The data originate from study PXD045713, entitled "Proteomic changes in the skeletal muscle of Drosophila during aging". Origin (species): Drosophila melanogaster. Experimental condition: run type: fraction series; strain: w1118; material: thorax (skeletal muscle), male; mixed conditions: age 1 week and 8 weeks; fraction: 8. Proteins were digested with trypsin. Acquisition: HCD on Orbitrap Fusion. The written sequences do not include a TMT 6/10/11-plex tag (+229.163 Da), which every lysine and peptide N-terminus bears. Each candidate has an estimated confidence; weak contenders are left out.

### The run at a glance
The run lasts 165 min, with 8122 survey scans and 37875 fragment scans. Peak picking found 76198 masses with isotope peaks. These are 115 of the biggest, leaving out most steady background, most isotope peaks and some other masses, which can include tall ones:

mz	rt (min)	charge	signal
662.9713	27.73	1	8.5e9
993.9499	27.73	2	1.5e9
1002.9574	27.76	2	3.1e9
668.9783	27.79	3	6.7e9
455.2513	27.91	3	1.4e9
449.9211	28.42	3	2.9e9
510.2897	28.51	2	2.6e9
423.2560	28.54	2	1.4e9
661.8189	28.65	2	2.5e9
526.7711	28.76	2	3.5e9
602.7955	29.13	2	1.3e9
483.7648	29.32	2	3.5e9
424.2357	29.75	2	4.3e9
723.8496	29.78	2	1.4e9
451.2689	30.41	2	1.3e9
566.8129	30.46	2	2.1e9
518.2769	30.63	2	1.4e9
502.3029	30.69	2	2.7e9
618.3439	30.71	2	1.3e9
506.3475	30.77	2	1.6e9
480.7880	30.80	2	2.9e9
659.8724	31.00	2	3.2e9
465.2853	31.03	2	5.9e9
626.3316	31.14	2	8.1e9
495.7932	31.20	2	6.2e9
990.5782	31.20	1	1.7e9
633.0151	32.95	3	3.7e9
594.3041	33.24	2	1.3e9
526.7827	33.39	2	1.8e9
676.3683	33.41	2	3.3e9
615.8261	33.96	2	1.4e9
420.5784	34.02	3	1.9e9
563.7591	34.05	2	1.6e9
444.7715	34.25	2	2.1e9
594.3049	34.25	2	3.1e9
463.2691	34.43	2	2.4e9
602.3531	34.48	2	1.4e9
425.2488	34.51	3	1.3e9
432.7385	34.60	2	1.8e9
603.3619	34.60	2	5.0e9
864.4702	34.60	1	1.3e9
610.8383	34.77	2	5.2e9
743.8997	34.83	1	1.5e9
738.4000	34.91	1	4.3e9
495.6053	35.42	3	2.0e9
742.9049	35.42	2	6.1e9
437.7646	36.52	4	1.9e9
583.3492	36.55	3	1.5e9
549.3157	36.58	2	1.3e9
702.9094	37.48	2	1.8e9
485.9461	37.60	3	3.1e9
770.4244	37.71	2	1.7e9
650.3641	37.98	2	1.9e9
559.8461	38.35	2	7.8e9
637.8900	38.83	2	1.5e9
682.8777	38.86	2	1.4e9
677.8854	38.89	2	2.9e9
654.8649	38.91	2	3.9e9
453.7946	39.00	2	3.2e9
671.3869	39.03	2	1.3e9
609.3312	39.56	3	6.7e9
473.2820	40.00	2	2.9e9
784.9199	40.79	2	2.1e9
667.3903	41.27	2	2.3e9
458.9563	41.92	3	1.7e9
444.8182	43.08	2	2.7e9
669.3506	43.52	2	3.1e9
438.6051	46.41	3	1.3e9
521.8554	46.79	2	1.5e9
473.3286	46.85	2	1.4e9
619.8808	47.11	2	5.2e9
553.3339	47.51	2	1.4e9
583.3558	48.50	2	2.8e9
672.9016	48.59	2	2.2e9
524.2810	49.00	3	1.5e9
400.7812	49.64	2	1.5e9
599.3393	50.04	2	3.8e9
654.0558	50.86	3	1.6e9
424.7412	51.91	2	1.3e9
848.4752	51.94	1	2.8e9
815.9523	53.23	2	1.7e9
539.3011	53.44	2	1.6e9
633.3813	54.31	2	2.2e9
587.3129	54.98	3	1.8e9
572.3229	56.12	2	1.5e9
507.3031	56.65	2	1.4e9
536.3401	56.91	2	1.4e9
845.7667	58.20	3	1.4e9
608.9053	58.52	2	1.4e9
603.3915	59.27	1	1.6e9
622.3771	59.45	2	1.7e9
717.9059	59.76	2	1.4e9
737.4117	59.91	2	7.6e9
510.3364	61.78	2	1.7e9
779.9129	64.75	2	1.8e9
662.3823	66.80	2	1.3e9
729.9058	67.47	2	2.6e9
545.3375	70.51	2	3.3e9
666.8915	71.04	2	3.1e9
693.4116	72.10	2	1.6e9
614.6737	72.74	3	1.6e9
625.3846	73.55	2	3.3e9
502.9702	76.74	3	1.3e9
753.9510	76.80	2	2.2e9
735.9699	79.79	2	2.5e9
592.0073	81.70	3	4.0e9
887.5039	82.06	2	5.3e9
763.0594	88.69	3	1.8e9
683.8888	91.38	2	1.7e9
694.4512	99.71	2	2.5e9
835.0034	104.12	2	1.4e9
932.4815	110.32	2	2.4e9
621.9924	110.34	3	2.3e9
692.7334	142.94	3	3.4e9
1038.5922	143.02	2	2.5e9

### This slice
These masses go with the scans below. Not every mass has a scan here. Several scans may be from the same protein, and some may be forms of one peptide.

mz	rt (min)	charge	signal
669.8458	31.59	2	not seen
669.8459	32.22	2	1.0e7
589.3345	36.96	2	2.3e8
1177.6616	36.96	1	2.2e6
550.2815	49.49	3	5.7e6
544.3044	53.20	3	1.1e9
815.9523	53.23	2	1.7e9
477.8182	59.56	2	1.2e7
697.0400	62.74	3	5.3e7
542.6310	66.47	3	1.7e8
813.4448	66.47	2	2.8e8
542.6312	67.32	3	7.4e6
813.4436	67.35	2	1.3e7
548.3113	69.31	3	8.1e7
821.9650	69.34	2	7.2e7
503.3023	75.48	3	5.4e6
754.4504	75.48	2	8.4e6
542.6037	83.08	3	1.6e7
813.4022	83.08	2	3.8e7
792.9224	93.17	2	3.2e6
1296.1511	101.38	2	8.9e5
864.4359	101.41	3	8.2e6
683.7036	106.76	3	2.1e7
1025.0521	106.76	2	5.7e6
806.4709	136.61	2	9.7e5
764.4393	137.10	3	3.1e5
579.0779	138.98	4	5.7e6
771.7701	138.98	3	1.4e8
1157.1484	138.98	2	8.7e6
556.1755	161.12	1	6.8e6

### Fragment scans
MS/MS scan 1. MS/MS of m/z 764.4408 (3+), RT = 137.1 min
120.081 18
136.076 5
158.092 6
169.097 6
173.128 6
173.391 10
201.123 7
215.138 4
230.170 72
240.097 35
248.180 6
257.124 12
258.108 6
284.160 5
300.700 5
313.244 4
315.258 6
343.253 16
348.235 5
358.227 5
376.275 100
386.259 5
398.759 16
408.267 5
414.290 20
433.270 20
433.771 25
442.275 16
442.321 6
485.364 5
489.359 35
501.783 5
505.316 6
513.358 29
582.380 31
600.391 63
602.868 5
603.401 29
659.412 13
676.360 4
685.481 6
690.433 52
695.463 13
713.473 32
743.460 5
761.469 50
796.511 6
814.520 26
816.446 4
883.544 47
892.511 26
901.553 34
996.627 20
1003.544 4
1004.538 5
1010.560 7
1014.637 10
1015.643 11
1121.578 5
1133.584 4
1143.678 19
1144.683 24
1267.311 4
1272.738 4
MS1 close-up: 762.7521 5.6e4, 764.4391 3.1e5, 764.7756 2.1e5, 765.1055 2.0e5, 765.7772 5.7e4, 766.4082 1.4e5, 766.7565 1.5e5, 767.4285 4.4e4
Ion assignments:
376.275  y1 +K
489.359  y2 +L
603.401  y3 +N
690.433  y4 +S
761.469  y5 +A
892.511  y6 +M
343.253  b1 +L
414.290  b2 +A
513.358  b3 +V
600.391  b4 +S
713.473  b5 +I
814.520  b6 +T
901.553  b7 +S
1014.637  b8 +L
1143.678  b9 +E
743.460  y5-H2O
1003.544  y7-NH3
501.783  y7-H2O++
582.380  b4-H2O
695.463  b5-H2O
796.511  b6-H2O
883.544  b7-H2O
996.627  b8-H2O
315.258  a1
485.364  a3
685.481  a5
173.128  int SI-CO
201.123  int SI
215.138  int IT
240.097  int EQ-H2O
257.124  int QQ
258.108  int EQ
230.170  intact tag
1015.643  b8 M+1
1144.683  b9 M+1
Best match: LAVSITSLEQQMASNLK
Estimated probability: 99%

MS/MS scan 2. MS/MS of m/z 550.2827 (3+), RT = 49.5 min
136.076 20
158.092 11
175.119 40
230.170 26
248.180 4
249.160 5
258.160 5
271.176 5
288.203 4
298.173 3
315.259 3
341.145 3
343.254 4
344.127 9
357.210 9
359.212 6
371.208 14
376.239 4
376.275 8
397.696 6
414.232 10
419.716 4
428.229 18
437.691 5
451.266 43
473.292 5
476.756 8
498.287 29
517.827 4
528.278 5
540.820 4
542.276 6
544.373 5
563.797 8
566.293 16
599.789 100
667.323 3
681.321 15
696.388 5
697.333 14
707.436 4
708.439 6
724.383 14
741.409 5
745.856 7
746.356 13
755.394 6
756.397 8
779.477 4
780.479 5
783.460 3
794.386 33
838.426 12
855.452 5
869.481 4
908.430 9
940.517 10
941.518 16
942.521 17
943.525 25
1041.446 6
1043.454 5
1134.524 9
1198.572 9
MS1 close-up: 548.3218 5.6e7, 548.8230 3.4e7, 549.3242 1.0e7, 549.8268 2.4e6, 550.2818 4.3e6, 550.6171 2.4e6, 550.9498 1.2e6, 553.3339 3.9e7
Ion assignments:
175.119  y1 +R
288.203  y2 +I
451.266  y3 +Y
566.293  y4 +D
697.333  y5 +M
794.386  y6 +P
397.696  y6++
908.430  y7 +N
1134.524  y9 +PE
359.212  b1 +E
258.160  b2++ +R
741.409  b4 +PE
371.208  b4++
855.452  b5 +N
428.229  b5++
476.756  b6++ +P
542.276  b7++ +M
1198.572  b8 +D
599.789  b8++
681.321  b9++ +Y
158.092  y1-NH3
271.176  y2-NH3
498.287  b2-NH3
298.173  b3-NH3++
724.383  b4-NH3
838.426  b5-NH3
419.716  b5-NH3++
341.145  int PEN
344.127  int PMD
136.076  Imm-Y
230.170  intact tag
Best match: ERPENPMDYIR
Estimated probability: 99%

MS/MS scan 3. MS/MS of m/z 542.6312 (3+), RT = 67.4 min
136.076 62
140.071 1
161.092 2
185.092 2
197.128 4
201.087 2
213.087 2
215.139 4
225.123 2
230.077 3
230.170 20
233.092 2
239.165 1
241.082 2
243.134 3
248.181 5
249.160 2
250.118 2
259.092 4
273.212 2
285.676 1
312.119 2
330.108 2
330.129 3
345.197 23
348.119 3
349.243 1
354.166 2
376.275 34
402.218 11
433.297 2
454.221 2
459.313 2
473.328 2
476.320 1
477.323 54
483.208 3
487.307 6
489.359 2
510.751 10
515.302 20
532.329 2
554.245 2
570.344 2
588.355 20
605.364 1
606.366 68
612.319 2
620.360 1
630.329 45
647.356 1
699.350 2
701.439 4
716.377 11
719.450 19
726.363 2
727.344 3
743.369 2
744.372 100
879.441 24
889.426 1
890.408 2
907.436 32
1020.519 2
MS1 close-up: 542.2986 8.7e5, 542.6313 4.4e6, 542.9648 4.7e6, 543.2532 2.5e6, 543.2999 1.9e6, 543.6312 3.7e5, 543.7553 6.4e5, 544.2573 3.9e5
Ion assignments:
376.275  y1 +K
477.323  y2 +T
239.165  y2++
606.366  y3 +E
719.450  y4 +L
345.197  b1 +D
402.218  b2 +G
515.302  b3 +L
630.329  b4 +D
744.372  b5 +N
907.436  b6 +Y
1020.519  b7 +L
459.313  y2-H2O
588.355  y3-H2O
701.439  y4-H2O
612.319  b4-H2O
726.363  b5-H2O
727.344  b5-NH3
889.426  b6-H2O
890.408  b6-NH3
487.307  a3
716.377  a5
879.441  a6
215.139  int LE-CO
225.123  int LE-H2O
230.077  int DN
243.134  int LE
136.076  Imm-Y
230.170  intact tag
Best match: DGLDNYLETK
Estimated probability: 99%

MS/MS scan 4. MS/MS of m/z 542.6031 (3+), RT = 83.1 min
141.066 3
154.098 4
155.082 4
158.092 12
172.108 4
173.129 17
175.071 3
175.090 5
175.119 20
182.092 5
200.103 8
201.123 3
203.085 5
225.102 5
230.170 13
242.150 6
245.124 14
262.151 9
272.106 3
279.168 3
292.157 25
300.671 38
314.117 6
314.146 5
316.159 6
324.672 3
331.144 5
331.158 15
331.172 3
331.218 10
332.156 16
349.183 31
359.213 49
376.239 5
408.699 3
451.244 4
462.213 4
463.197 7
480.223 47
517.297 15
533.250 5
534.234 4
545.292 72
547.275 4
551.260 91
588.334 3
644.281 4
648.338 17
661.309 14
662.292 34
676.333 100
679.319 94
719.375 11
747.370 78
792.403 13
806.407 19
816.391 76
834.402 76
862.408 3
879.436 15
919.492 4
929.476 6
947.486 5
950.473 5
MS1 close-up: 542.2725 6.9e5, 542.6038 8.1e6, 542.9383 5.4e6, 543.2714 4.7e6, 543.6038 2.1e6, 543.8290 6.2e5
Ion assignments:
175.119  y1 +R
262.151  y2 +S
349.183  y3 +S
480.223  y4 +M
551.260  y5 +A
679.319  y6 +Q
792.403  y7 +I
879.436  y8 +S
950.473  y9 +A
359.213  b1 +E
545.292  b2 +W
676.333  b3 +M
747.370  b4 +A
834.402  b5 +S
947.486  b6 +I
158.092  y1-NH3
245.124  y2-NH3
331.172  y3-H2O
332.156  y3-NH3
462.213  y4-H2O
463.197  y4-NH3
533.250  y5-H2O
534.234  y5-NH3
661.309  y6-H2O
662.292  y6-NH3
331.158  y6-H2O++
862.408  y8-NH3
816.391  b5-H2O
929.476  b6-H2O
331.218  a1
517.297  a2
648.338  a3
719.375  a4
806.407  a5
919.492  a6
172.108  int QA-CO
173.129  int SI-CO
175.071  int SS
175.090  int MA-CO
200.103  int QA
201.123  int SI
203.085  int MA
242.150  int IQ
331.144  int QAM
230.170  intact tag
Best match: EWMASIQAMSSR
Estimated probability: 99%

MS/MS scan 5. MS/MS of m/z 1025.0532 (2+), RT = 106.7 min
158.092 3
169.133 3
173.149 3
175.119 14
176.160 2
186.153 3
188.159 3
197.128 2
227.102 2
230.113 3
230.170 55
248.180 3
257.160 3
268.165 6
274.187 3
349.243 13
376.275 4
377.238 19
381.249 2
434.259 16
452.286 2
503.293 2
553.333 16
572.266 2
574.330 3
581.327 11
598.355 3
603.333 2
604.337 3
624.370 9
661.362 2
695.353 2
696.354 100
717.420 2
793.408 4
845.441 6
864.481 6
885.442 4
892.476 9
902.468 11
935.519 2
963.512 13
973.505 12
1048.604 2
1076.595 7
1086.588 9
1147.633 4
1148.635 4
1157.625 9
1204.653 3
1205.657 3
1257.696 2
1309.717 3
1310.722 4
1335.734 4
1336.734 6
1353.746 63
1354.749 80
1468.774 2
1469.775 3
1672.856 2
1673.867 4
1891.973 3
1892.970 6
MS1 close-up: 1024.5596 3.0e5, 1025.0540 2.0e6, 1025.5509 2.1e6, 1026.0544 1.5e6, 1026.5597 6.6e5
Ion assignments:
175.119  y1 +R
274.187  y2 +V
503.293  y4 +TQ
574.330  y5 +A
661.362  y6 +S
845.441  y8 +PS
902.468  y9 +G
973.505  y10 +A
1086.588  y11 +L
1157.625  y12 +A
1353.746  y14 +PV
1468.774  y15 +D
1672.856  y17 +GF
377.238  b1 +F
434.259  b2 +G
581.327  b3 +F
696.354  b4 +D
793.408  b5 +P
892.476  b6 +V
963.512  b7 +A
1076.595  b8 +L
1147.633  b9 +A
1204.653  b10 +G
158.092  y1-NH3
257.160  y2-NH3
885.442  y9-NH3
1335.734  y14-H2O
349.243  a1
553.333  a3
864.481  a6
935.519  a7
1048.604  a8
169.133  int PV-CO
197.128  int PV
230.113  int TQ
268.165  int PVA
381.249  int PVAL
452.286  int PVALA
572.266  int PSSATQ
230.170  intact tag
1148.635  b9 M+1
1205.657  b10 M+1
1336.734  y14-H2O M+1
1354.749  y14 M+1
1469.775  y15 M+1
1673.867  y17 M+1
Best match: FGFDPVALAGPSSATQVR
Estimated probability: 99%

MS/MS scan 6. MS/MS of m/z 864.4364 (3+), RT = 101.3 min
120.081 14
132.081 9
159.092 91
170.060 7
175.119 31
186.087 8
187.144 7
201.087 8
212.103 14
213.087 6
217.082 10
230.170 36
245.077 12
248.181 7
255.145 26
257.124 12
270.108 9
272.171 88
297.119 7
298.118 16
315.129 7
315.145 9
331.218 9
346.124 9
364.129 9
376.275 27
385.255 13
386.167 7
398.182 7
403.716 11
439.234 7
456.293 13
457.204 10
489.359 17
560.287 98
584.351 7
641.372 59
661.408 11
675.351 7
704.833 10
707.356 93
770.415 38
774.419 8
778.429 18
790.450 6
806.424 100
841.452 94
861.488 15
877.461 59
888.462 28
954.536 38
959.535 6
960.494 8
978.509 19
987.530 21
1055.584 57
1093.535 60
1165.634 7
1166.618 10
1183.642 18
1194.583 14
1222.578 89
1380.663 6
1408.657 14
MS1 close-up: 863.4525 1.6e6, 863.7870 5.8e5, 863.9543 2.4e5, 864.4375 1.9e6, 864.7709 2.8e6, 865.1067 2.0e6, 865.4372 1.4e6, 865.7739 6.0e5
Ion assignments:
175.119  y1 +R
272.171  y2 +P
385.255  y3 +I
456.293  y4 +A
584.351  y5 +Q
641.372  y6 +G
770.415  y7 +E
841.452  y8 +A
954.536  y9 +I
1055.584  y10 +T
1183.642  y11 +Q
331.218  b1 +T
560.287  b3 +ND
707.356  b4 +F
806.424  b5 +V
877.461  b6 +A
978.509  b7 +T
1093.535  b8 +D
1222.578  b9 +E
1408.657  b10 +W
255.145  y2-NH3
1165.634  y11-H2O
1166.618  y11-NH3
960.494  b7-H2O
778.429  a5
1194.583  a9
1380.663  a10
186.087  int GQ
201.087  int AE
217.082  int TD
245.077  int DE
257.124  int GQA
297.119  int EGQ-H2O
315.129  int EGQ
315.145  int WQ
346.124  int TDE
386.167  int AEGQ
120.081  Imm-F
159.092  Imm-W
230.170  intact tag
Best match: TNDFVATDEWQTIAEGQAIPR
Estimated probability: 99%

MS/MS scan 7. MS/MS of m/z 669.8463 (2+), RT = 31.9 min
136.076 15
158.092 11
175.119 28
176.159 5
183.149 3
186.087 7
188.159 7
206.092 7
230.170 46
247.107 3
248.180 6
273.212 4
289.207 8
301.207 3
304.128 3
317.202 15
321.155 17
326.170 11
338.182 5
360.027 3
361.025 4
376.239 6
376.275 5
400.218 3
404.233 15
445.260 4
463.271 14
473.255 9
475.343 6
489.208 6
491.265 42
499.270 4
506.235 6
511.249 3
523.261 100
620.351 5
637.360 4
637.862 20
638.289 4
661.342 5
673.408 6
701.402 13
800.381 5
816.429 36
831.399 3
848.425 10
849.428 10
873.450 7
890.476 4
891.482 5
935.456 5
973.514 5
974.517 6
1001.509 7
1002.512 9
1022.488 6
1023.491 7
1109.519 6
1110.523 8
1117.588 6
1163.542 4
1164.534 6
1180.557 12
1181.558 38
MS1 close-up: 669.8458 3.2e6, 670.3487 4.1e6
Ion assignments:
175.119  y1 +R
338.182  y2 +Y
523.261  y4 +GQ
638.289  y5 +D
848.425  y7 +PL
935.456  y8 +S
1022.488  y9 +S
317.202  b1 +S
404.233  b2 +S
491.265  b3 +S
701.402  b5 +PL
816.429  b6 +D
873.450  b7 +G
1001.509  b8 +Q
158.092  y1-NH3
321.155  y2-NH3
506.235  y4-NH3
831.399  y7-NH3
473.255  b3-H2O
289.207  a1
376.239  a2
463.271  a3
673.408  a5
973.514  a8
186.087  int GQ
326.170  int PLD
511.249  int PLDGQ
136.076  Imm-Y
230.170  intact tag
849.428  y7 M+1
1002.512  b8 M+1
1023.491  y9 M+1
Best match: SSSPLDGQYR
Estimated probability: 99%

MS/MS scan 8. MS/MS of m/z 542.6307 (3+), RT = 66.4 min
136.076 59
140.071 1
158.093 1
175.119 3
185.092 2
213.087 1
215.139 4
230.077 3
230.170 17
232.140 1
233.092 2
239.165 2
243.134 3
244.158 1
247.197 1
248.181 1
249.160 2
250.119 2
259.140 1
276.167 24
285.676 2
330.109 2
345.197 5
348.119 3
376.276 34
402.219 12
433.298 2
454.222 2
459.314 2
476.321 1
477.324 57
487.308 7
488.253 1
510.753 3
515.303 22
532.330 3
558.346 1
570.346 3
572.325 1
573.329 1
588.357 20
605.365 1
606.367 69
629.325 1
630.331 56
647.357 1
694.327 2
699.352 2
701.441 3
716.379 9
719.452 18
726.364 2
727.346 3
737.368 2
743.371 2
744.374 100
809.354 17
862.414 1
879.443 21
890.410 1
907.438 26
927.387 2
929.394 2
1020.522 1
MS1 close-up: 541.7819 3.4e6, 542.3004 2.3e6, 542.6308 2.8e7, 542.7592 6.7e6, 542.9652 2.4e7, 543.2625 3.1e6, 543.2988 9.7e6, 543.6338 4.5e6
Same precursor as scan 3. Recurring here: scan 3's b5, b6, b7, y1, y2, y2++, y3 and y4.
Ion assignments:
376.276  y1 +K
477.324  y2 +T
239.165  y2++
606.367  y3 +E
719.452  y4 +L
345.197  b1 +D
402.219  b2 +G
515.303  b3 +L
630.331  b4 +D
744.374  b5 +N
907.438  b6 +Y
1020.522  b7 +L
459.314  y2-H2O
588.357  y3-H2O
701.441  y4-H2O
726.364  b5-H2O
727.346  b5-NH3
890.410  b6-NH3
487.308  a3
716.379  a5
879.443  a6
215.139  int LE-CO
230.077  int DN
243.134  int LE
136.076  Imm-Y
230.170  intact tag
Best match: DGLDNYLETK
Estimated probability: 99%

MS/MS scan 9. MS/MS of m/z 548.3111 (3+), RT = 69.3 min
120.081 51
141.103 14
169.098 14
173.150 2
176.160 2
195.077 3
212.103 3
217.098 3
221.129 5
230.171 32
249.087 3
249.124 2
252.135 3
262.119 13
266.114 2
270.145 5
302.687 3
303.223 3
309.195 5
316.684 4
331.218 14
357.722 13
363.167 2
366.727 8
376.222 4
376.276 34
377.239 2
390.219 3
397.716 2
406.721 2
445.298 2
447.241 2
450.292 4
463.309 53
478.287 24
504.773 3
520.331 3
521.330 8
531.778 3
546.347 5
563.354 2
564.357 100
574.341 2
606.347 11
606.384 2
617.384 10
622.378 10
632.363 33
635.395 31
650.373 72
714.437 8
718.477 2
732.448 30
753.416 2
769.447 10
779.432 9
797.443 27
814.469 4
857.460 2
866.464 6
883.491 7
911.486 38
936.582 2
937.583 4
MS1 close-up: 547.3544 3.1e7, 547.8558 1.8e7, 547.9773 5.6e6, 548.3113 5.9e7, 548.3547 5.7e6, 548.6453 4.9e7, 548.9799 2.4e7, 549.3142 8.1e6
Ion assignments:
376.276  y1 +K
463.309  y2 +S
564.357  y3 +T
635.395  y4 +A
732.448  y5 +P
366.727  y5++
331.218  b1 +T
478.287  b2 +F
650.373  b4 +AT
797.443  b5 +F
911.486  b6 +N
445.298  y2-H2O
546.347  y3-H2O
617.384  y4-H2O
309.195  y4-H2O++
714.437  y5-H2O
357.722  y5-H2O++
632.363  b4-H2O
779.432  b5-H2O
303.223  a1
450.292  a2
521.330  a3
622.378  a4
769.447  a5
883.491  a6
141.103  int PA-CO
169.098  int PA
212.103  int NP
221.129  int TF-CO
249.124  int TF
252.135  int PAT-H2O
262.119  int FN
270.145  int PAT
363.167  int TFN
120.081  Imm-F
230.171  intact tag
Best match: TFATFNPATSK
Estimated probability: 99%

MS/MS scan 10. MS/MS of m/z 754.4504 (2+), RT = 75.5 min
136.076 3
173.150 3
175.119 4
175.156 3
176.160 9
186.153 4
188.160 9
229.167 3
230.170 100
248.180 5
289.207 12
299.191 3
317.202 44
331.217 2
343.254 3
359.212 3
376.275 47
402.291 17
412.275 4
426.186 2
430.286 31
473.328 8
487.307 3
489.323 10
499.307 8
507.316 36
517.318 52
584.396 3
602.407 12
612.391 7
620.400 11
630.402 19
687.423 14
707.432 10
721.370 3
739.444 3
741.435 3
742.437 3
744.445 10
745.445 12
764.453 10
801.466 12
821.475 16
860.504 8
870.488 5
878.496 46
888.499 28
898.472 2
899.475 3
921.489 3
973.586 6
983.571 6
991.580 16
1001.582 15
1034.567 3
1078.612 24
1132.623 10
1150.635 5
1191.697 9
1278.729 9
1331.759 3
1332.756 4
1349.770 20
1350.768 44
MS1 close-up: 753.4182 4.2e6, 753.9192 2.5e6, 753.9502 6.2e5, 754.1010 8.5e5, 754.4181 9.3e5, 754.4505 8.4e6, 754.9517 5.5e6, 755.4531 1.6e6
Ion assignments:
376.275  y1 +K
507.316  y2 +M
620.400  y3 +I
707.432  y4 +S
764.453  y5 +G
821.475  y6 +G
878.496  y7 +G
991.580  y8 +L
1078.612  y9 +S
1191.697  y10 +L
317.202  b1 +S
430.286  b2 +L
517.318  b3 +S
630.402  b4 +L
687.423  b5 +G
744.445  b6 +G
801.466  b7 +G
888.499  b8 +S
1001.582  b9 +I
1132.623  b10 +M
412.275  b2-H2O
499.307  b3-H2O
612.391  b4-H2O
870.488  b8-H2O
983.571  b9-H2O
289.207  a1
402.291  a2
489.323  a3
602.407  a4
860.504  a8
973.586  a9
745.445  precursor-H2O++
230.170  intact tag
Best match: SLSLGGGSIMK
Estimated probability: 99%

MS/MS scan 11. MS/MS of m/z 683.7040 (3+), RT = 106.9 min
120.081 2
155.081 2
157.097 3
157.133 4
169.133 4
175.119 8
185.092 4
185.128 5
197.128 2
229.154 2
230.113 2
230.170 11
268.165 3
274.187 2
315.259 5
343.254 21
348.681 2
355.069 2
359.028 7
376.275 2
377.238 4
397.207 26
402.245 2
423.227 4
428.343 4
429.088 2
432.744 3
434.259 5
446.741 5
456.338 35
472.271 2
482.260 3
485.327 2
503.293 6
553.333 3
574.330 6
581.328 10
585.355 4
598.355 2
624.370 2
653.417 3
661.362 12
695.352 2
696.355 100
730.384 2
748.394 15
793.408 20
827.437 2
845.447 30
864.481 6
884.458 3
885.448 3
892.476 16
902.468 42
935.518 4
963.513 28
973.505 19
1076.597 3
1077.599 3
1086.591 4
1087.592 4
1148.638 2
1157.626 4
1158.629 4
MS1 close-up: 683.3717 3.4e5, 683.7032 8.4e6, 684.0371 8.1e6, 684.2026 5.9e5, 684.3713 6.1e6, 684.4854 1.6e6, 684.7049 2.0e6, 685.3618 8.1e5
The same neutral mass as scan 5, at another charge and at about the same time. Recurring here: that scan's y4, y5, y6, y8, y9, y10, y11 and y12.
Ion assignments:
175.119  y1 +R
274.187  y2 +V
402.245  y3 +Q
503.293  y4 +T
574.330  y5 +A
661.362  y6 +S
748.394  y7 +S
845.447  y8 +P
423.227  y8++
902.468  y9 +G
973.505  y10 +A
1086.591  y11 +L
1157.626  y12 +A
377.238  b1 +F
434.259  b2 +G
581.328  b3 +F
696.355  b4 +D
793.408  b5 +P
892.476  b6 +V
963.513  b7 +A
1076.597  b8 +L
730.384  y7-H2O
827.437  y8-H2O
884.458  y9-H2O
885.448  y9-NH3
553.333  a3
864.481  a6
935.518  a7
155.081  int GP
157.097  int PS-CO
157.133  int AL-CO
169.133  int PV-CO
185.092  int PS
185.128  int AL
197.128  int PV
230.113  int TQ
268.165  int PVA
120.081  Imm-F
230.170  intact tag
1077.599  b8 M+1
1087.592  y11 M+1
1158.629  y12 M+1
Best match: FGFDPVALAGPSSATQVR
Estimated probability: 99%

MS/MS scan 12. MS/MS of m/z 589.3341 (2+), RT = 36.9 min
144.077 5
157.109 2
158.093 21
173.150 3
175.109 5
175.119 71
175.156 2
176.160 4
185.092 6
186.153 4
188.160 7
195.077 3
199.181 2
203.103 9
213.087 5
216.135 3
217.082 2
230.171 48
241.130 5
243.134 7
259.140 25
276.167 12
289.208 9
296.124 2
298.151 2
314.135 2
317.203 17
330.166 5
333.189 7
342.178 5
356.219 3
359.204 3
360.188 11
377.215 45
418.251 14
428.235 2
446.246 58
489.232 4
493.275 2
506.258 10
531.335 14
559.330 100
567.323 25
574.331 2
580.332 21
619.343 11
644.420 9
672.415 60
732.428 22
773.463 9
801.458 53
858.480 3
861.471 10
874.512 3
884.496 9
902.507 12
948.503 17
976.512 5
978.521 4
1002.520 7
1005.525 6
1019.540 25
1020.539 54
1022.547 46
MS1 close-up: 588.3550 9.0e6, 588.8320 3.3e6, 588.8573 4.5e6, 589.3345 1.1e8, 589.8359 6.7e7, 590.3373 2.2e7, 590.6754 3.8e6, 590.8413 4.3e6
Ion assignments:
175.119  y1 +R
276.167  y2 +T
377.215  y3 +T
506.258  y4 +E
619.343  y5 +I
732.428  y6 +L
861.471  y7 +E
317.203  b1 +S
446.246  b2 +E
559.330  b3 +L
672.415  b4 +I
801.458  b5 +E
902.507  b6 +T
157.109  y1-H2O
158.093  y1-NH3
259.140  y2-NH3
359.204  y3-H2O
360.188  y3-NH3
489.232  y4-NH3
428.235  b2-H2O
884.496  b6-H2O
289.208  a1
418.251  a2
531.335  a3
644.420  a4
773.463  a5
874.512  a6
580.332  precursor-H2O++
175.109  int TT-CO
185.092  int TT-H2O
203.103  int TT
243.134  int EL
356.219  int ELI
230.171  intact tag
Best match: SELIETTR
Estimated probability: 99%

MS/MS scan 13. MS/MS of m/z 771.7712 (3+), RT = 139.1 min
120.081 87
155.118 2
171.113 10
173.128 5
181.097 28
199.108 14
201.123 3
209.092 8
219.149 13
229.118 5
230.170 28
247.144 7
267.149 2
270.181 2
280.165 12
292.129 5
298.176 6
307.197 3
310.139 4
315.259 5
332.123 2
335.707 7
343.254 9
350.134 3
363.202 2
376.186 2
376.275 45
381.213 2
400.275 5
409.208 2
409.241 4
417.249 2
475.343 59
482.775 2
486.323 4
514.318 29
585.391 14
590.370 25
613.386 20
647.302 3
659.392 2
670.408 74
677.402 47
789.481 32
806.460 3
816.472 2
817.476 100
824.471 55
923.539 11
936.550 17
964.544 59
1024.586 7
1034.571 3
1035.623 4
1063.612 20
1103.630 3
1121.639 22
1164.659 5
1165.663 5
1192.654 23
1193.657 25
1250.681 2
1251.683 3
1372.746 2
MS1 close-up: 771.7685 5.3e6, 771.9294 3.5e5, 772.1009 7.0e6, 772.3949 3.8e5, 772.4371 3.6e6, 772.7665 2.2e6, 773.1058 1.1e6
Ion assignments:
376.275  y1 +K
475.343  y2 +V
590.370  y3 +D
677.402  y4 +S
824.471  y5 +F
923.539  y6 +V
1024.586  y7 +T
1121.639  y8 +P
1250.681  y9 +E
343.254  b1 +I
400.275  b2 +G
514.318  b3 +N
613.386  b4 +V
670.408  b5 +G
817.476  b6 +F
964.544  b7 +F
1063.612  b8 +V
1192.654  b9 +E
659.392  y4-H2O
806.460  y5-H2O
1103.630  y8-H2O
1372.746  b11-H2O
315.259  a1
486.323  a3
585.391  a4
789.481  a6
936.550  a7
1035.623  a8
1164.659  a9
171.113  int PT-CO
173.128  int TV-CO
181.097  int PT-H2O
199.108  int PT
201.123  int TV
219.149  int FV-CO
229.118  int VE
247.144  int FV
280.165  int PTV-H2O
298.176  int PTV
332.123  int FSD-H2O
350.134  int FSD
376.186  int FVE
647.302  int PTVFSD
120.081  Imm-F
230.170  intact tag
1165.663  a9 M+1
1193.657  b9 M+1
1251.683  y9 M+1
Best match: IGNVGFFVEPTVFSDVK
Estimated probability: 99%

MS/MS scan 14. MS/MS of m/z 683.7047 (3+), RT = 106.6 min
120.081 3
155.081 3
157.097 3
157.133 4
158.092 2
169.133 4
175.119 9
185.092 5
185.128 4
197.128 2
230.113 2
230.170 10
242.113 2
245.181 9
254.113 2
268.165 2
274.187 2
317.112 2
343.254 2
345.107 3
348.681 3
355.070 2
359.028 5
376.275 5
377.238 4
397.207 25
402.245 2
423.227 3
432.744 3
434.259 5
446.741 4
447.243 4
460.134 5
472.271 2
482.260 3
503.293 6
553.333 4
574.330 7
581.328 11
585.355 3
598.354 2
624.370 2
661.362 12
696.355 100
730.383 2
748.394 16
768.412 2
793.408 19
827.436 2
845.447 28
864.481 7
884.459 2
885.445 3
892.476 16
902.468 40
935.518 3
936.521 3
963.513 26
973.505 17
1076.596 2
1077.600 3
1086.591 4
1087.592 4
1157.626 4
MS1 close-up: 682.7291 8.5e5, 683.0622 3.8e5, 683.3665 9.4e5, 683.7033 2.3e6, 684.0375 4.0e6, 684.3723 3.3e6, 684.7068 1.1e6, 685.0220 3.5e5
Same neutral mass as scan 5, in a different charge state and at about the same time. The peaks in common include that scan's y4, y5, y6, y8, y9, y10, y11 and y12.
Ion assignments:
175.119  y1 +R
274.187  y2 +V
402.245  y3 +Q
503.293  y4 +T
574.330  y5 +A
661.362  y6 +S
748.394  y7 +S
845.447  y8 +P
423.227  y8++
902.468  y9 +G
973.505  y10 +A
1086.591  y11 +L
1157.626  y12 +A
377.238  b1 +F
434.259  b2 +G
581.328  b3 +F
696.355  b4 +D
793.408  b5 +P
892.476  b6 +V
963.513  b7 +A
1076.596  b8 +L
158.092  y1-NH3
730.383  y7-H2O
827.436  y8-H2O
884.459  y9-H2O
885.445  y9-NH3
553.333  a3
864.481  a6
935.518  a7
155.081  int GP
157.097  int PS-CO
157.133  int AL-CO
169.133  int PV-CO
185.092  int PS
185.128  int AL
197.128  int PV
230.113  int TQ
242.113  int GPS
268.165  int PVA
120.081  Imm-F
230.170  intact tag
936.521  a7 M+1
1077.600  b8 M+1
1087.592  y11 M+1
Best match: FGFDPVALAGPSSATQVR
Estimated probability: 99%

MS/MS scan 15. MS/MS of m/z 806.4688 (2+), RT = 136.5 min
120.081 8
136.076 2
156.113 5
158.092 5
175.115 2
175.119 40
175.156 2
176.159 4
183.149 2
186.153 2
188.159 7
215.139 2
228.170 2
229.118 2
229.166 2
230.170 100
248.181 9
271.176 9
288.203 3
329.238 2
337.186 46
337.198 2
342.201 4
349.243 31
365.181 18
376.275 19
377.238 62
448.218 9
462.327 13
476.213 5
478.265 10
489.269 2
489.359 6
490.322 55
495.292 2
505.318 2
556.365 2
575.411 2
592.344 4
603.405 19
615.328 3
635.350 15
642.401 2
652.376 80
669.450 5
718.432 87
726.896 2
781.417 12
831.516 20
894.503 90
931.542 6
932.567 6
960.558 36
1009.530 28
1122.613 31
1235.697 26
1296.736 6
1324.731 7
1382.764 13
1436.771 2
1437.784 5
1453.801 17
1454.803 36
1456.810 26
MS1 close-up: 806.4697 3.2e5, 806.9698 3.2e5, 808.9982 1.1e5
Ion assignments: none made
Best match: unidentified

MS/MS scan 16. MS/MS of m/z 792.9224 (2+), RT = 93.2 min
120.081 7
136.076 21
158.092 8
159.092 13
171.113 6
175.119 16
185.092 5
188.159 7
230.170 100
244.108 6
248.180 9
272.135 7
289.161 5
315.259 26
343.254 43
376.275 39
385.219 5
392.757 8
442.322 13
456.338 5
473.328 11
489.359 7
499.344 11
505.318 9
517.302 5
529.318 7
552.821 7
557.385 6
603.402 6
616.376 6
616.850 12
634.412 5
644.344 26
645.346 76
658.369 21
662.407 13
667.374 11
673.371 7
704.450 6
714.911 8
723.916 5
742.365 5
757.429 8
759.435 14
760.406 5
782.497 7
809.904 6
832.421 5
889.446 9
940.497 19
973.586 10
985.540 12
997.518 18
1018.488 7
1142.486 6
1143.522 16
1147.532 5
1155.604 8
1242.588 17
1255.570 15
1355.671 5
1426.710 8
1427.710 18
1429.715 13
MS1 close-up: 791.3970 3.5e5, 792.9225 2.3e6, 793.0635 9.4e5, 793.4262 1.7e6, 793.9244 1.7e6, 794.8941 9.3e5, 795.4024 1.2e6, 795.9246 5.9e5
Ion assignments:
175.119  y1 +R
289.161  y3 +GG
645.346  y6 +GWI
1143.522  y10
1242.588  y11 +V
343.254  b1 +L
442.322  b2 +V
499.344  b3 +G
662.407  b4 +Y
940.497  b6 +YD
997.518  b7 +G
158.092  y1-NH3
272.135  y3-NH3
385.219  y4-NH3
742.365  y7-H2O
315.259  a1
634.412  a4
136.076  Imm-Y
159.092  Imm-W
230.170  intact tag
Best match: LVGYYDGWIGGR
Estimated probability: 99%

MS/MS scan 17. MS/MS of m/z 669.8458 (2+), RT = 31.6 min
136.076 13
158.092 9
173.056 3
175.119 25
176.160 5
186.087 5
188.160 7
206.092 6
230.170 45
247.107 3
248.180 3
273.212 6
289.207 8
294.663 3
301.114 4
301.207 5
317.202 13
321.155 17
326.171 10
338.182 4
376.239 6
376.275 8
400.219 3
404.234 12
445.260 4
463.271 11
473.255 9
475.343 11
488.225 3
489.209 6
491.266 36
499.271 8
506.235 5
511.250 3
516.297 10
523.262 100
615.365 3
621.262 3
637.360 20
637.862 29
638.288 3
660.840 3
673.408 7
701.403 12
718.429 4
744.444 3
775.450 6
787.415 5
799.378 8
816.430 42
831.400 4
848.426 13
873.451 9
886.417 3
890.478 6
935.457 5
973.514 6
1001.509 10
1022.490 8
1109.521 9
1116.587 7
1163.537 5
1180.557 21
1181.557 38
Same precursor as scan 7 and at about the same time. The peaks in common include scan 7's b8, y1, y2, y4, y5, y7, y8 and y9.
Ion assignments:
175.119  y1 +R
338.182  y2 +Y
523.262  y4 +GQ
638.288  y5 +D
848.426  y7 +PL
935.457  y8 +S
1022.490  y9 +S
317.202  b1 +S
404.234  b2 +S
491.266  b3 +S
701.403  b5 +PL
816.430  b6 +D
873.451  b7 +G
1001.509  b8 +Q
158.092  y1-NH3
321.155  y2-NH3
506.235  y4-NH3
621.262  y5-NH3
831.400  y7-NH3
473.255  b3-H2O
289.207  a1
376.239  a2
463.271  a3
673.408  a5
973.514  a8
660.840  precursor-H2O++
173.056  int DG
186.087  int GQ
301.114  int DGQ
326.171  int PLD
511.250  int PLDGQ
136.076  Imm-Y
230.170  intact tag
Best match: SSSPLDGQYR
Estimated probability: 99%

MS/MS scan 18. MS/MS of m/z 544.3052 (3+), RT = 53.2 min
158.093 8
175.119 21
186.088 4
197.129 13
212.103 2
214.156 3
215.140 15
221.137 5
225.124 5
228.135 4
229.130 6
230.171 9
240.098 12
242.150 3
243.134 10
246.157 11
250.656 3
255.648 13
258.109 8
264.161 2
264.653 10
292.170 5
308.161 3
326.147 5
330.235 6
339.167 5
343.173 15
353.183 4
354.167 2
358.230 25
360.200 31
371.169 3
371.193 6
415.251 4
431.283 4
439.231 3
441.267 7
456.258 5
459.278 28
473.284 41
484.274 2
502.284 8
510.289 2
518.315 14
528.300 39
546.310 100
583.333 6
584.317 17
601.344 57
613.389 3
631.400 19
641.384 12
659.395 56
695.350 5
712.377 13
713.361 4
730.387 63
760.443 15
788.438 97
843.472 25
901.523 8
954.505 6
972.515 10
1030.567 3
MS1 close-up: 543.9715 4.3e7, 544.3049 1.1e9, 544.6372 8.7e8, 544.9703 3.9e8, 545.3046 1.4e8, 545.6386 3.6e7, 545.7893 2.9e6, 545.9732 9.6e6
Ion assignments:
175.119  y1 +R
246.157  y2 +A
360.200  y3 +N
473.284  y4 +L
601.344  y5 +Q
730.387  y6 +E
843.472  y7 +I
972.515  y8 +E
358.230  b1 +Q
459.278  b2 +T
546.310  b3 +S
659.395  b4 +I
788.438  b5 +E
901.523  b6 +I
1030.567  b7 +E
158.093  y1-NH3
229.130  y2-NH3
343.173  y3-NH3
456.258  y4-NH3
584.317  y5-NH3
712.377  y6-H2O
713.361  y6-NH3
954.505  y8-H2O
441.267  b2-H2O
528.300  b3-H2O
641.384  b4-H2O
330.235  a1
431.283  a2
518.315  a3
631.400  a4
760.443  a5
186.088  int NA
214.156  int QL-CO
215.140  int IE-CO
225.124  int IE-H2O
228.135  int LN
240.098  int EQ-H2O
242.150  int QL
243.134  int IE
258.109  int EQ
353.183  int IEQ-H2O
371.193  int IEQ
230.171  intact tag
Best match: QTSIEIEQLNAR
Estimated probability: 99%

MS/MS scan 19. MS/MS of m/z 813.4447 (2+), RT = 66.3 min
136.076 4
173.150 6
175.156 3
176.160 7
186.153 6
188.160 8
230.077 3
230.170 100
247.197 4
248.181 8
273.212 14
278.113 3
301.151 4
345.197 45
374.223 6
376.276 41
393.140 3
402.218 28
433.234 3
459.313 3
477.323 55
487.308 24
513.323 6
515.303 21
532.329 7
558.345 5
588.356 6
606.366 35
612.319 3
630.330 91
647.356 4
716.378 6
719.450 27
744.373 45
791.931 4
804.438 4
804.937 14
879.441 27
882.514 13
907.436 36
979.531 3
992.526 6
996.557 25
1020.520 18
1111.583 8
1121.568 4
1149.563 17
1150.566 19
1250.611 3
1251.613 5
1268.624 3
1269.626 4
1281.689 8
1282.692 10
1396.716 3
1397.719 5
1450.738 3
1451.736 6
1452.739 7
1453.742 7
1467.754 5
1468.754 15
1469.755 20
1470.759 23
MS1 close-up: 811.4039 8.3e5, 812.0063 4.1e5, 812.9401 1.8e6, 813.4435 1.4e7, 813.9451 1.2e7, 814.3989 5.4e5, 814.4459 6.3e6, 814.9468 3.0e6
Same neutral mass as scan 3, in a different charge state. Recurring here: that scan's b4, b5, b6, b7, y1, y2, y3 and y4.
Ion assignments:
376.276  y1 +K
477.323  y2 +T
606.366  y3 +E
719.450  y4 +L
882.514  y5 +Y
996.557  y6 +N
1111.583  y7 +D
1281.689  y9 +GL
345.197  b1 +D
402.218  b2 +G
515.303  b3 +L
630.330  b4 +D
744.373  b5 +N
907.436  b6 +Y
1020.520  b7 +L
1149.563  b8 +E
1250.611  b9 +T
459.313  y2-H2O
588.356  y3-H2O
979.531  y6-NH3
612.319  b4-H2O
374.223  a2
487.308  a3
716.378  a5
879.441  a6
992.526  a7
1121.568  a8
804.438  precursor-H2O++
804.937  precursor-NH3++
230.077  int DN
278.113  int NY
393.140  int DNY
136.076  Imm-Y
230.170  intact tag
1150.566  b8 M+1
1251.613  b9 M+1
1282.692  y9 M+1
Best match: DGLDNYLETK
Estimated probability: 99%

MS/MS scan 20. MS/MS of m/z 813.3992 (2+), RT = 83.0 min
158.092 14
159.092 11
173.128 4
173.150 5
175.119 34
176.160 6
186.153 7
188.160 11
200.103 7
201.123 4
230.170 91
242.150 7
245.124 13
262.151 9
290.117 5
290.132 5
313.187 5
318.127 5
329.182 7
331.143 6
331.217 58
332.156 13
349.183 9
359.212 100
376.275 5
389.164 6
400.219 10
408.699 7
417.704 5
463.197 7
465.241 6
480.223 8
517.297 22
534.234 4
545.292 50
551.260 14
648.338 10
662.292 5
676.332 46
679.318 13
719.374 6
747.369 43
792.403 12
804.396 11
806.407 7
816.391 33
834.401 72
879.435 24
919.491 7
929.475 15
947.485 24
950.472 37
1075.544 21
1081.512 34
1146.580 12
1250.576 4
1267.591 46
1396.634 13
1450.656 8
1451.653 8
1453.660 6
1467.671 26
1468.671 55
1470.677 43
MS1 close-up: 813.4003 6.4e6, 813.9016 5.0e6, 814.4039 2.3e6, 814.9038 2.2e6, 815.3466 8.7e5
Same neutral mass as scan 4, at another charge and at about the same time. Shared peaks include scan 4's y2, y3, y4, y5, y6, y7, y8 and y9.
Ion assignments:
175.119  y1 +R
262.151  y2 +S
349.183  y3 +S
480.223  y4 +M
551.260  y5 +A
679.318  y6 +Q
792.403  y7 +I
879.435  y8 +S
950.472  y9 +A
1081.512  y10 +M
1267.591  y11 +W
359.212  b1 +E
545.292  b2 +W
676.332  b3 +M
747.369  b4 +A
834.401  b5 +S
947.485  b6 +I
1075.544  b7 +Q
1146.580  b8 +A
158.092  y1-NH3
245.124  y2-NH3
332.156  y3-NH3
463.197  y4-NH3
534.234  y5-NH3
662.292  y6-NH3
1250.576  y11-NH3
816.391  b5-H2O
929.475  b6-H2O
331.217  a1
517.297  a2
648.338  a3
719.374  a4
806.407  a5
919.491  a6
804.396  precursor-H2O++
173.128  int SI-CO
200.103  int QA
201.123  int SI
242.150  int IQ
290.117  int MAS
290.132  int WM-CO
313.187  int IQA
318.127  int WM
329.182  int SIQ
331.143  int QAM
389.164  int WMA
400.219  int ASIQ
159.092  Imm-W
230.170  intact tag
Best match: EWMASIQAMSSR
Estimated probability: 99%

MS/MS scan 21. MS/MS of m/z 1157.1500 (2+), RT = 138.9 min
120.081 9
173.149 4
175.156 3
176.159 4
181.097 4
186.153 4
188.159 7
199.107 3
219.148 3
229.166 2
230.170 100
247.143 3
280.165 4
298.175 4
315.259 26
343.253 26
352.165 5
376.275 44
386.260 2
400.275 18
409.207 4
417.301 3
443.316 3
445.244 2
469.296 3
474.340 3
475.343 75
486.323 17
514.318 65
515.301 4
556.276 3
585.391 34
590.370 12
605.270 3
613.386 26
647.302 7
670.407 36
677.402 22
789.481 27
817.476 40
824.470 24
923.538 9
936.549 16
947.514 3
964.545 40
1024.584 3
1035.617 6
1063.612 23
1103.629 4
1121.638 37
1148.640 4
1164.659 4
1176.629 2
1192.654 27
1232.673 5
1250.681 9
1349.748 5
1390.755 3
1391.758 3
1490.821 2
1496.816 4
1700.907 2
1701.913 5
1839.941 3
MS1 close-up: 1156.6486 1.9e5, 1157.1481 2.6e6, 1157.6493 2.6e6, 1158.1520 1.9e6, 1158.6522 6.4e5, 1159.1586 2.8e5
The same neutral mass as scan 13, in a different charge state and at about the same time. Shared peaks include that scan's y2, y3, y4, y5, y6, y7, y8 and y9.
Ion assignments:
376.275  y1 +K
475.343  y2 +V
590.370  y3 +D
677.402  y4 +S
824.470  y5 +F
923.538  y6 +V
1024.584  y7 +T
1121.638  y8 +P
1250.681  y9 +E
1349.748  y10 +V
1496.816  y11 +F
1700.907  y13 +GF
343.253  b1 +I
400.275  b2 +G
514.318  b3 +N
613.386  b4 +V
670.407  b5 +G
817.476  b6 +F
964.545  b7 +F
1063.612  b8 +V
1192.654  b9 +E
1390.755  b11 +PT
1103.629  y8-H2O
1232.673  y9-H2O
947.514  b7-NH3
315.259  a1
486.323  a3
585.391  a4
789.481  a6
936.549  a7
1035.617  a8
1164.659  a9
1148.640  precursor-NH3++
181.097  int PT-H2O
199.107  int PT
219.148  int FV-CO
247.143  int FV
280.165  int PTV-H2O
298.175  int PTV
352.165  int GFF
445.244  int PTVF
647.302  int PTVFSD
120.081  Imm-F
230.170  intact tag
1391.758  b11 M+1
Best match: IGNVGFFVEPTVFSDVK
Estimated probability: 99%

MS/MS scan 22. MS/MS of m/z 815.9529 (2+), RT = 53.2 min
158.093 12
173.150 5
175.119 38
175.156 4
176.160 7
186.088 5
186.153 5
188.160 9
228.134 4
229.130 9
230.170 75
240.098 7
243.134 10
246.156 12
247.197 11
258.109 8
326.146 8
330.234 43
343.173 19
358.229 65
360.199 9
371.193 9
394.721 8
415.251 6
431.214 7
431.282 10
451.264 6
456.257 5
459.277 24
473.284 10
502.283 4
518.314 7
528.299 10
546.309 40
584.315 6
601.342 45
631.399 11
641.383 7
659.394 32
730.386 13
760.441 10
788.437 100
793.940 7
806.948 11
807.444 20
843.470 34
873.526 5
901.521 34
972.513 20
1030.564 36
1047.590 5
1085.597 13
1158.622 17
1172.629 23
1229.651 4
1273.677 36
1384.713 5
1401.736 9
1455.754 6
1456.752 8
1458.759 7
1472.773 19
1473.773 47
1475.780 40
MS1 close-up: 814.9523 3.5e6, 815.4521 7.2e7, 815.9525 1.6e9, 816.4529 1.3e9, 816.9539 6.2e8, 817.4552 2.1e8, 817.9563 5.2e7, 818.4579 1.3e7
Same neutral mass as scan 18, in a different charge state and at about the same time. Recurring here: that scan's y1, y2, y3, y4, y5, y6, y7 and y8.
Ion assignments:
175.119  y1 +R
246.156  y2 +A
360.199  y3 +N
473.284  y4 +L
601.342  y5 +Q
730.386  y6 +E
843.470  y7 +I
972.513  y8 +E
1085.597  y9 +I
1172.629  y10 +S
1273.677  y11 +T
358.229  b1 +Q
459.277  b2 +T
546.309  b3 +S
659.394  b4 +I
788.437  b5 +E
901.521  b6 +I
1030.564  b7 +E
1158.622  b8 +Q
158.093  y1-NH3
229.130  y2-NH3
343.173  y3-NH3
456.257  y4-NH3
584.315  y5-NH3
528.299  b3-H2O
641.383  b4-H2O
330.234  a1
431.282  a2
518.314  a3
631.399  a4
760.441  a5
873.526  a6
806.948  precursor-H2O++
807.444  precursor-NH3++
186.088  int NA
228.134  int LN
240.098  int EQ-H2O
243.134  int IE
258.109  int EQ
371.193  int IEQ
431.214  int TSIE
230.170  intact tag
Best match: QTSIEIEQLNAR
Estimated probability: 99%

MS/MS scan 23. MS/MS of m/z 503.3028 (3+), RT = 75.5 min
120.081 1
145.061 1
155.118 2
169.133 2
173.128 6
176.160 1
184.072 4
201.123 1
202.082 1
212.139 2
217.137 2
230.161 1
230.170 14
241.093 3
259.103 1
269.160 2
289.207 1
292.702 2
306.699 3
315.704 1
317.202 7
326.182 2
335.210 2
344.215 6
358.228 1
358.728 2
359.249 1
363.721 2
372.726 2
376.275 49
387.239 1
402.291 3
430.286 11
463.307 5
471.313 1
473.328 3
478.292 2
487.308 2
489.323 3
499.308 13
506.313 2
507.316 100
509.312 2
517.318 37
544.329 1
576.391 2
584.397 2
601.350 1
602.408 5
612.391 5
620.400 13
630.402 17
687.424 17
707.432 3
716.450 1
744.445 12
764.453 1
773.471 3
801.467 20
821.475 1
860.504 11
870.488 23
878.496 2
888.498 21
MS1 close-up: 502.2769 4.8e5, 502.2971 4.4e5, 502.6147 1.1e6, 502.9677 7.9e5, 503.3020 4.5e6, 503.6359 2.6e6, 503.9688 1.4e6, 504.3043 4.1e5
Same neutral mass as scan 10, in a different charge state and at about the same time. Shared peaks include scan 10's b8, y1, y2, y3, y4, y5, y6 and y7.
Ion assignments:
376.275  y1 +K
507.316  y2 +M
620.400  y3 +I
707.432  y4 +S
764.453  y5 +G
821.475  y6 +G
878.496  y7 +G
317.202  b1 +S
430.286  b2 +L
517.318  b3 +S
630.402  b4 +L
687.424  b5 +G
744.445  b6 +G
801.467  b7 +G
888.498  b8 +S
359.249  y1-NH3
499.308  b3-H2O
612.391  b4-H2O
870.488  b8-H2O
289.207  a1
402.291  a2
489.323  a3
602.408  a4
716.450  a6
773.471  a7
860.504  a8
145.061  int GS
173.128  int LS-CO
184.072  int GGS-H2O
201.123  int LS
202.082  int GGS
259.103  int GGGS
230.170  intact tag
Best match: SLSLGGGSIMK
Estimated probability: 99%

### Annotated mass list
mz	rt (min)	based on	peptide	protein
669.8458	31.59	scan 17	SSSPLDGQYR	Prm
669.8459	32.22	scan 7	SSSPLDGQYR	Prm
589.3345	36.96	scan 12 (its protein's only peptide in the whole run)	SELIETTR	GEO10850p1 (Q9VE57) (rests on one peptide)
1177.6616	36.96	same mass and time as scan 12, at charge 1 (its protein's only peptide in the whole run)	SELIETTR	GEO10850p1 (Q9VE57) (rests on one peptide)
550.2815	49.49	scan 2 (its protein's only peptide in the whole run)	ERPENPMDYIR	CG17202 (rests on one peptide)
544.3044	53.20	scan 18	QTSIEIEQLNAR	Prm
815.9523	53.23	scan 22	QTSIEIEQLNAR	Prm
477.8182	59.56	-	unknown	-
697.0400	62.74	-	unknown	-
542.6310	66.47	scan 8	DGLDNYLETK	Uncharacterized protein, isoform B (A0A0B4K6I6)
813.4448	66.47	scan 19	DGLDNYLETK	Uncharacterized protein, isoform B (A0A0B4K6I6)
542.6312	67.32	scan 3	DGLDNYLETK	Uncharacterized protein, isoform B (A0A0B4K6I6)
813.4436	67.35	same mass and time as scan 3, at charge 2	DGLDNYLETK	Uncharacterized protein, isoform B (A0A0B4K6I6)
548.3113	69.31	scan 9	TFATFNPATSK	Uncharacterized protein, isoform B (A0A0B4K6I6)
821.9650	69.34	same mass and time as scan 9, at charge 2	TFATFNPATSK	Uncharacterized protein, isoform B (A0A0B4K6I6)
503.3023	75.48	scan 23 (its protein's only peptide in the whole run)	SLSLGGGSIMK	RPA1 (rests on one peptide)
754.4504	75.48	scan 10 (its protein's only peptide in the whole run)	SLSLGGGSIMK	RPA1 (rests on one peptide)
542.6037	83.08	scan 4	EWMASIQAMSSR	Got1
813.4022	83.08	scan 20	EWMASIQAMSSR	Got1
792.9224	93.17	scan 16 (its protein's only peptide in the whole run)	LVGYYDGWIGGR	GlcAT-P (rests on one peptide)
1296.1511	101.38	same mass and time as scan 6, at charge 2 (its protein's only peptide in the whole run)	TNDFVATDEWQTIAEGQAIPR	Sil1 (rests on one peptide)
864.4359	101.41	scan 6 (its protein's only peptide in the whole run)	TNDFVATDEWQTIAEGQAIPR	Sil1 (rests on one peptide)
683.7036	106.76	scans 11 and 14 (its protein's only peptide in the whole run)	FGFDPVALAGPSSATQVR	Uncharacterized protein, isoform D (A0A0B4LIJ3) (rests on one peptide)
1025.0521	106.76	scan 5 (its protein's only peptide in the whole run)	FGFDPVALAGPSSATQVR	Uncharacterized protein, isoform D (A0A0B4LIJ3) (rests on one peptide)
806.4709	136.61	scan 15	unknown	-
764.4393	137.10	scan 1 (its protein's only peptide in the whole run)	LAVSITSLEQQMASNLK	glu (rests on one peptide)
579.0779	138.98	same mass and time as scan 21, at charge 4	IGNVGFFVEPTVFSDVK	Uncharacterized protein, isoform B (A0A0B4K6I6)
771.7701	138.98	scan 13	IGNVGFFVEPTVFSDVK	Uncharacterized protein, isoform B (A0A0B4K6I6)
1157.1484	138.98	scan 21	IGNVGFFVEPTVFSDVK	Uncharacterized protein, isoform B (A0A0B4K6I6)
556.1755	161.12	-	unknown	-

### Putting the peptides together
- Scans 3, 8, 9, 13, 19 and 21: 3 peptides of Uncharacterized protein, isoform B (CT19744, A0A0B4K6I6). These scans cover residues 50-60, 386-402 and 492-501 of its 508 residues.
- Scans 7, 17, 18 and 22: 2 peptides of Paramyosin, short form (Prm, P35416). These scans cover residues 221-230 and 279-290 of its 640 residues.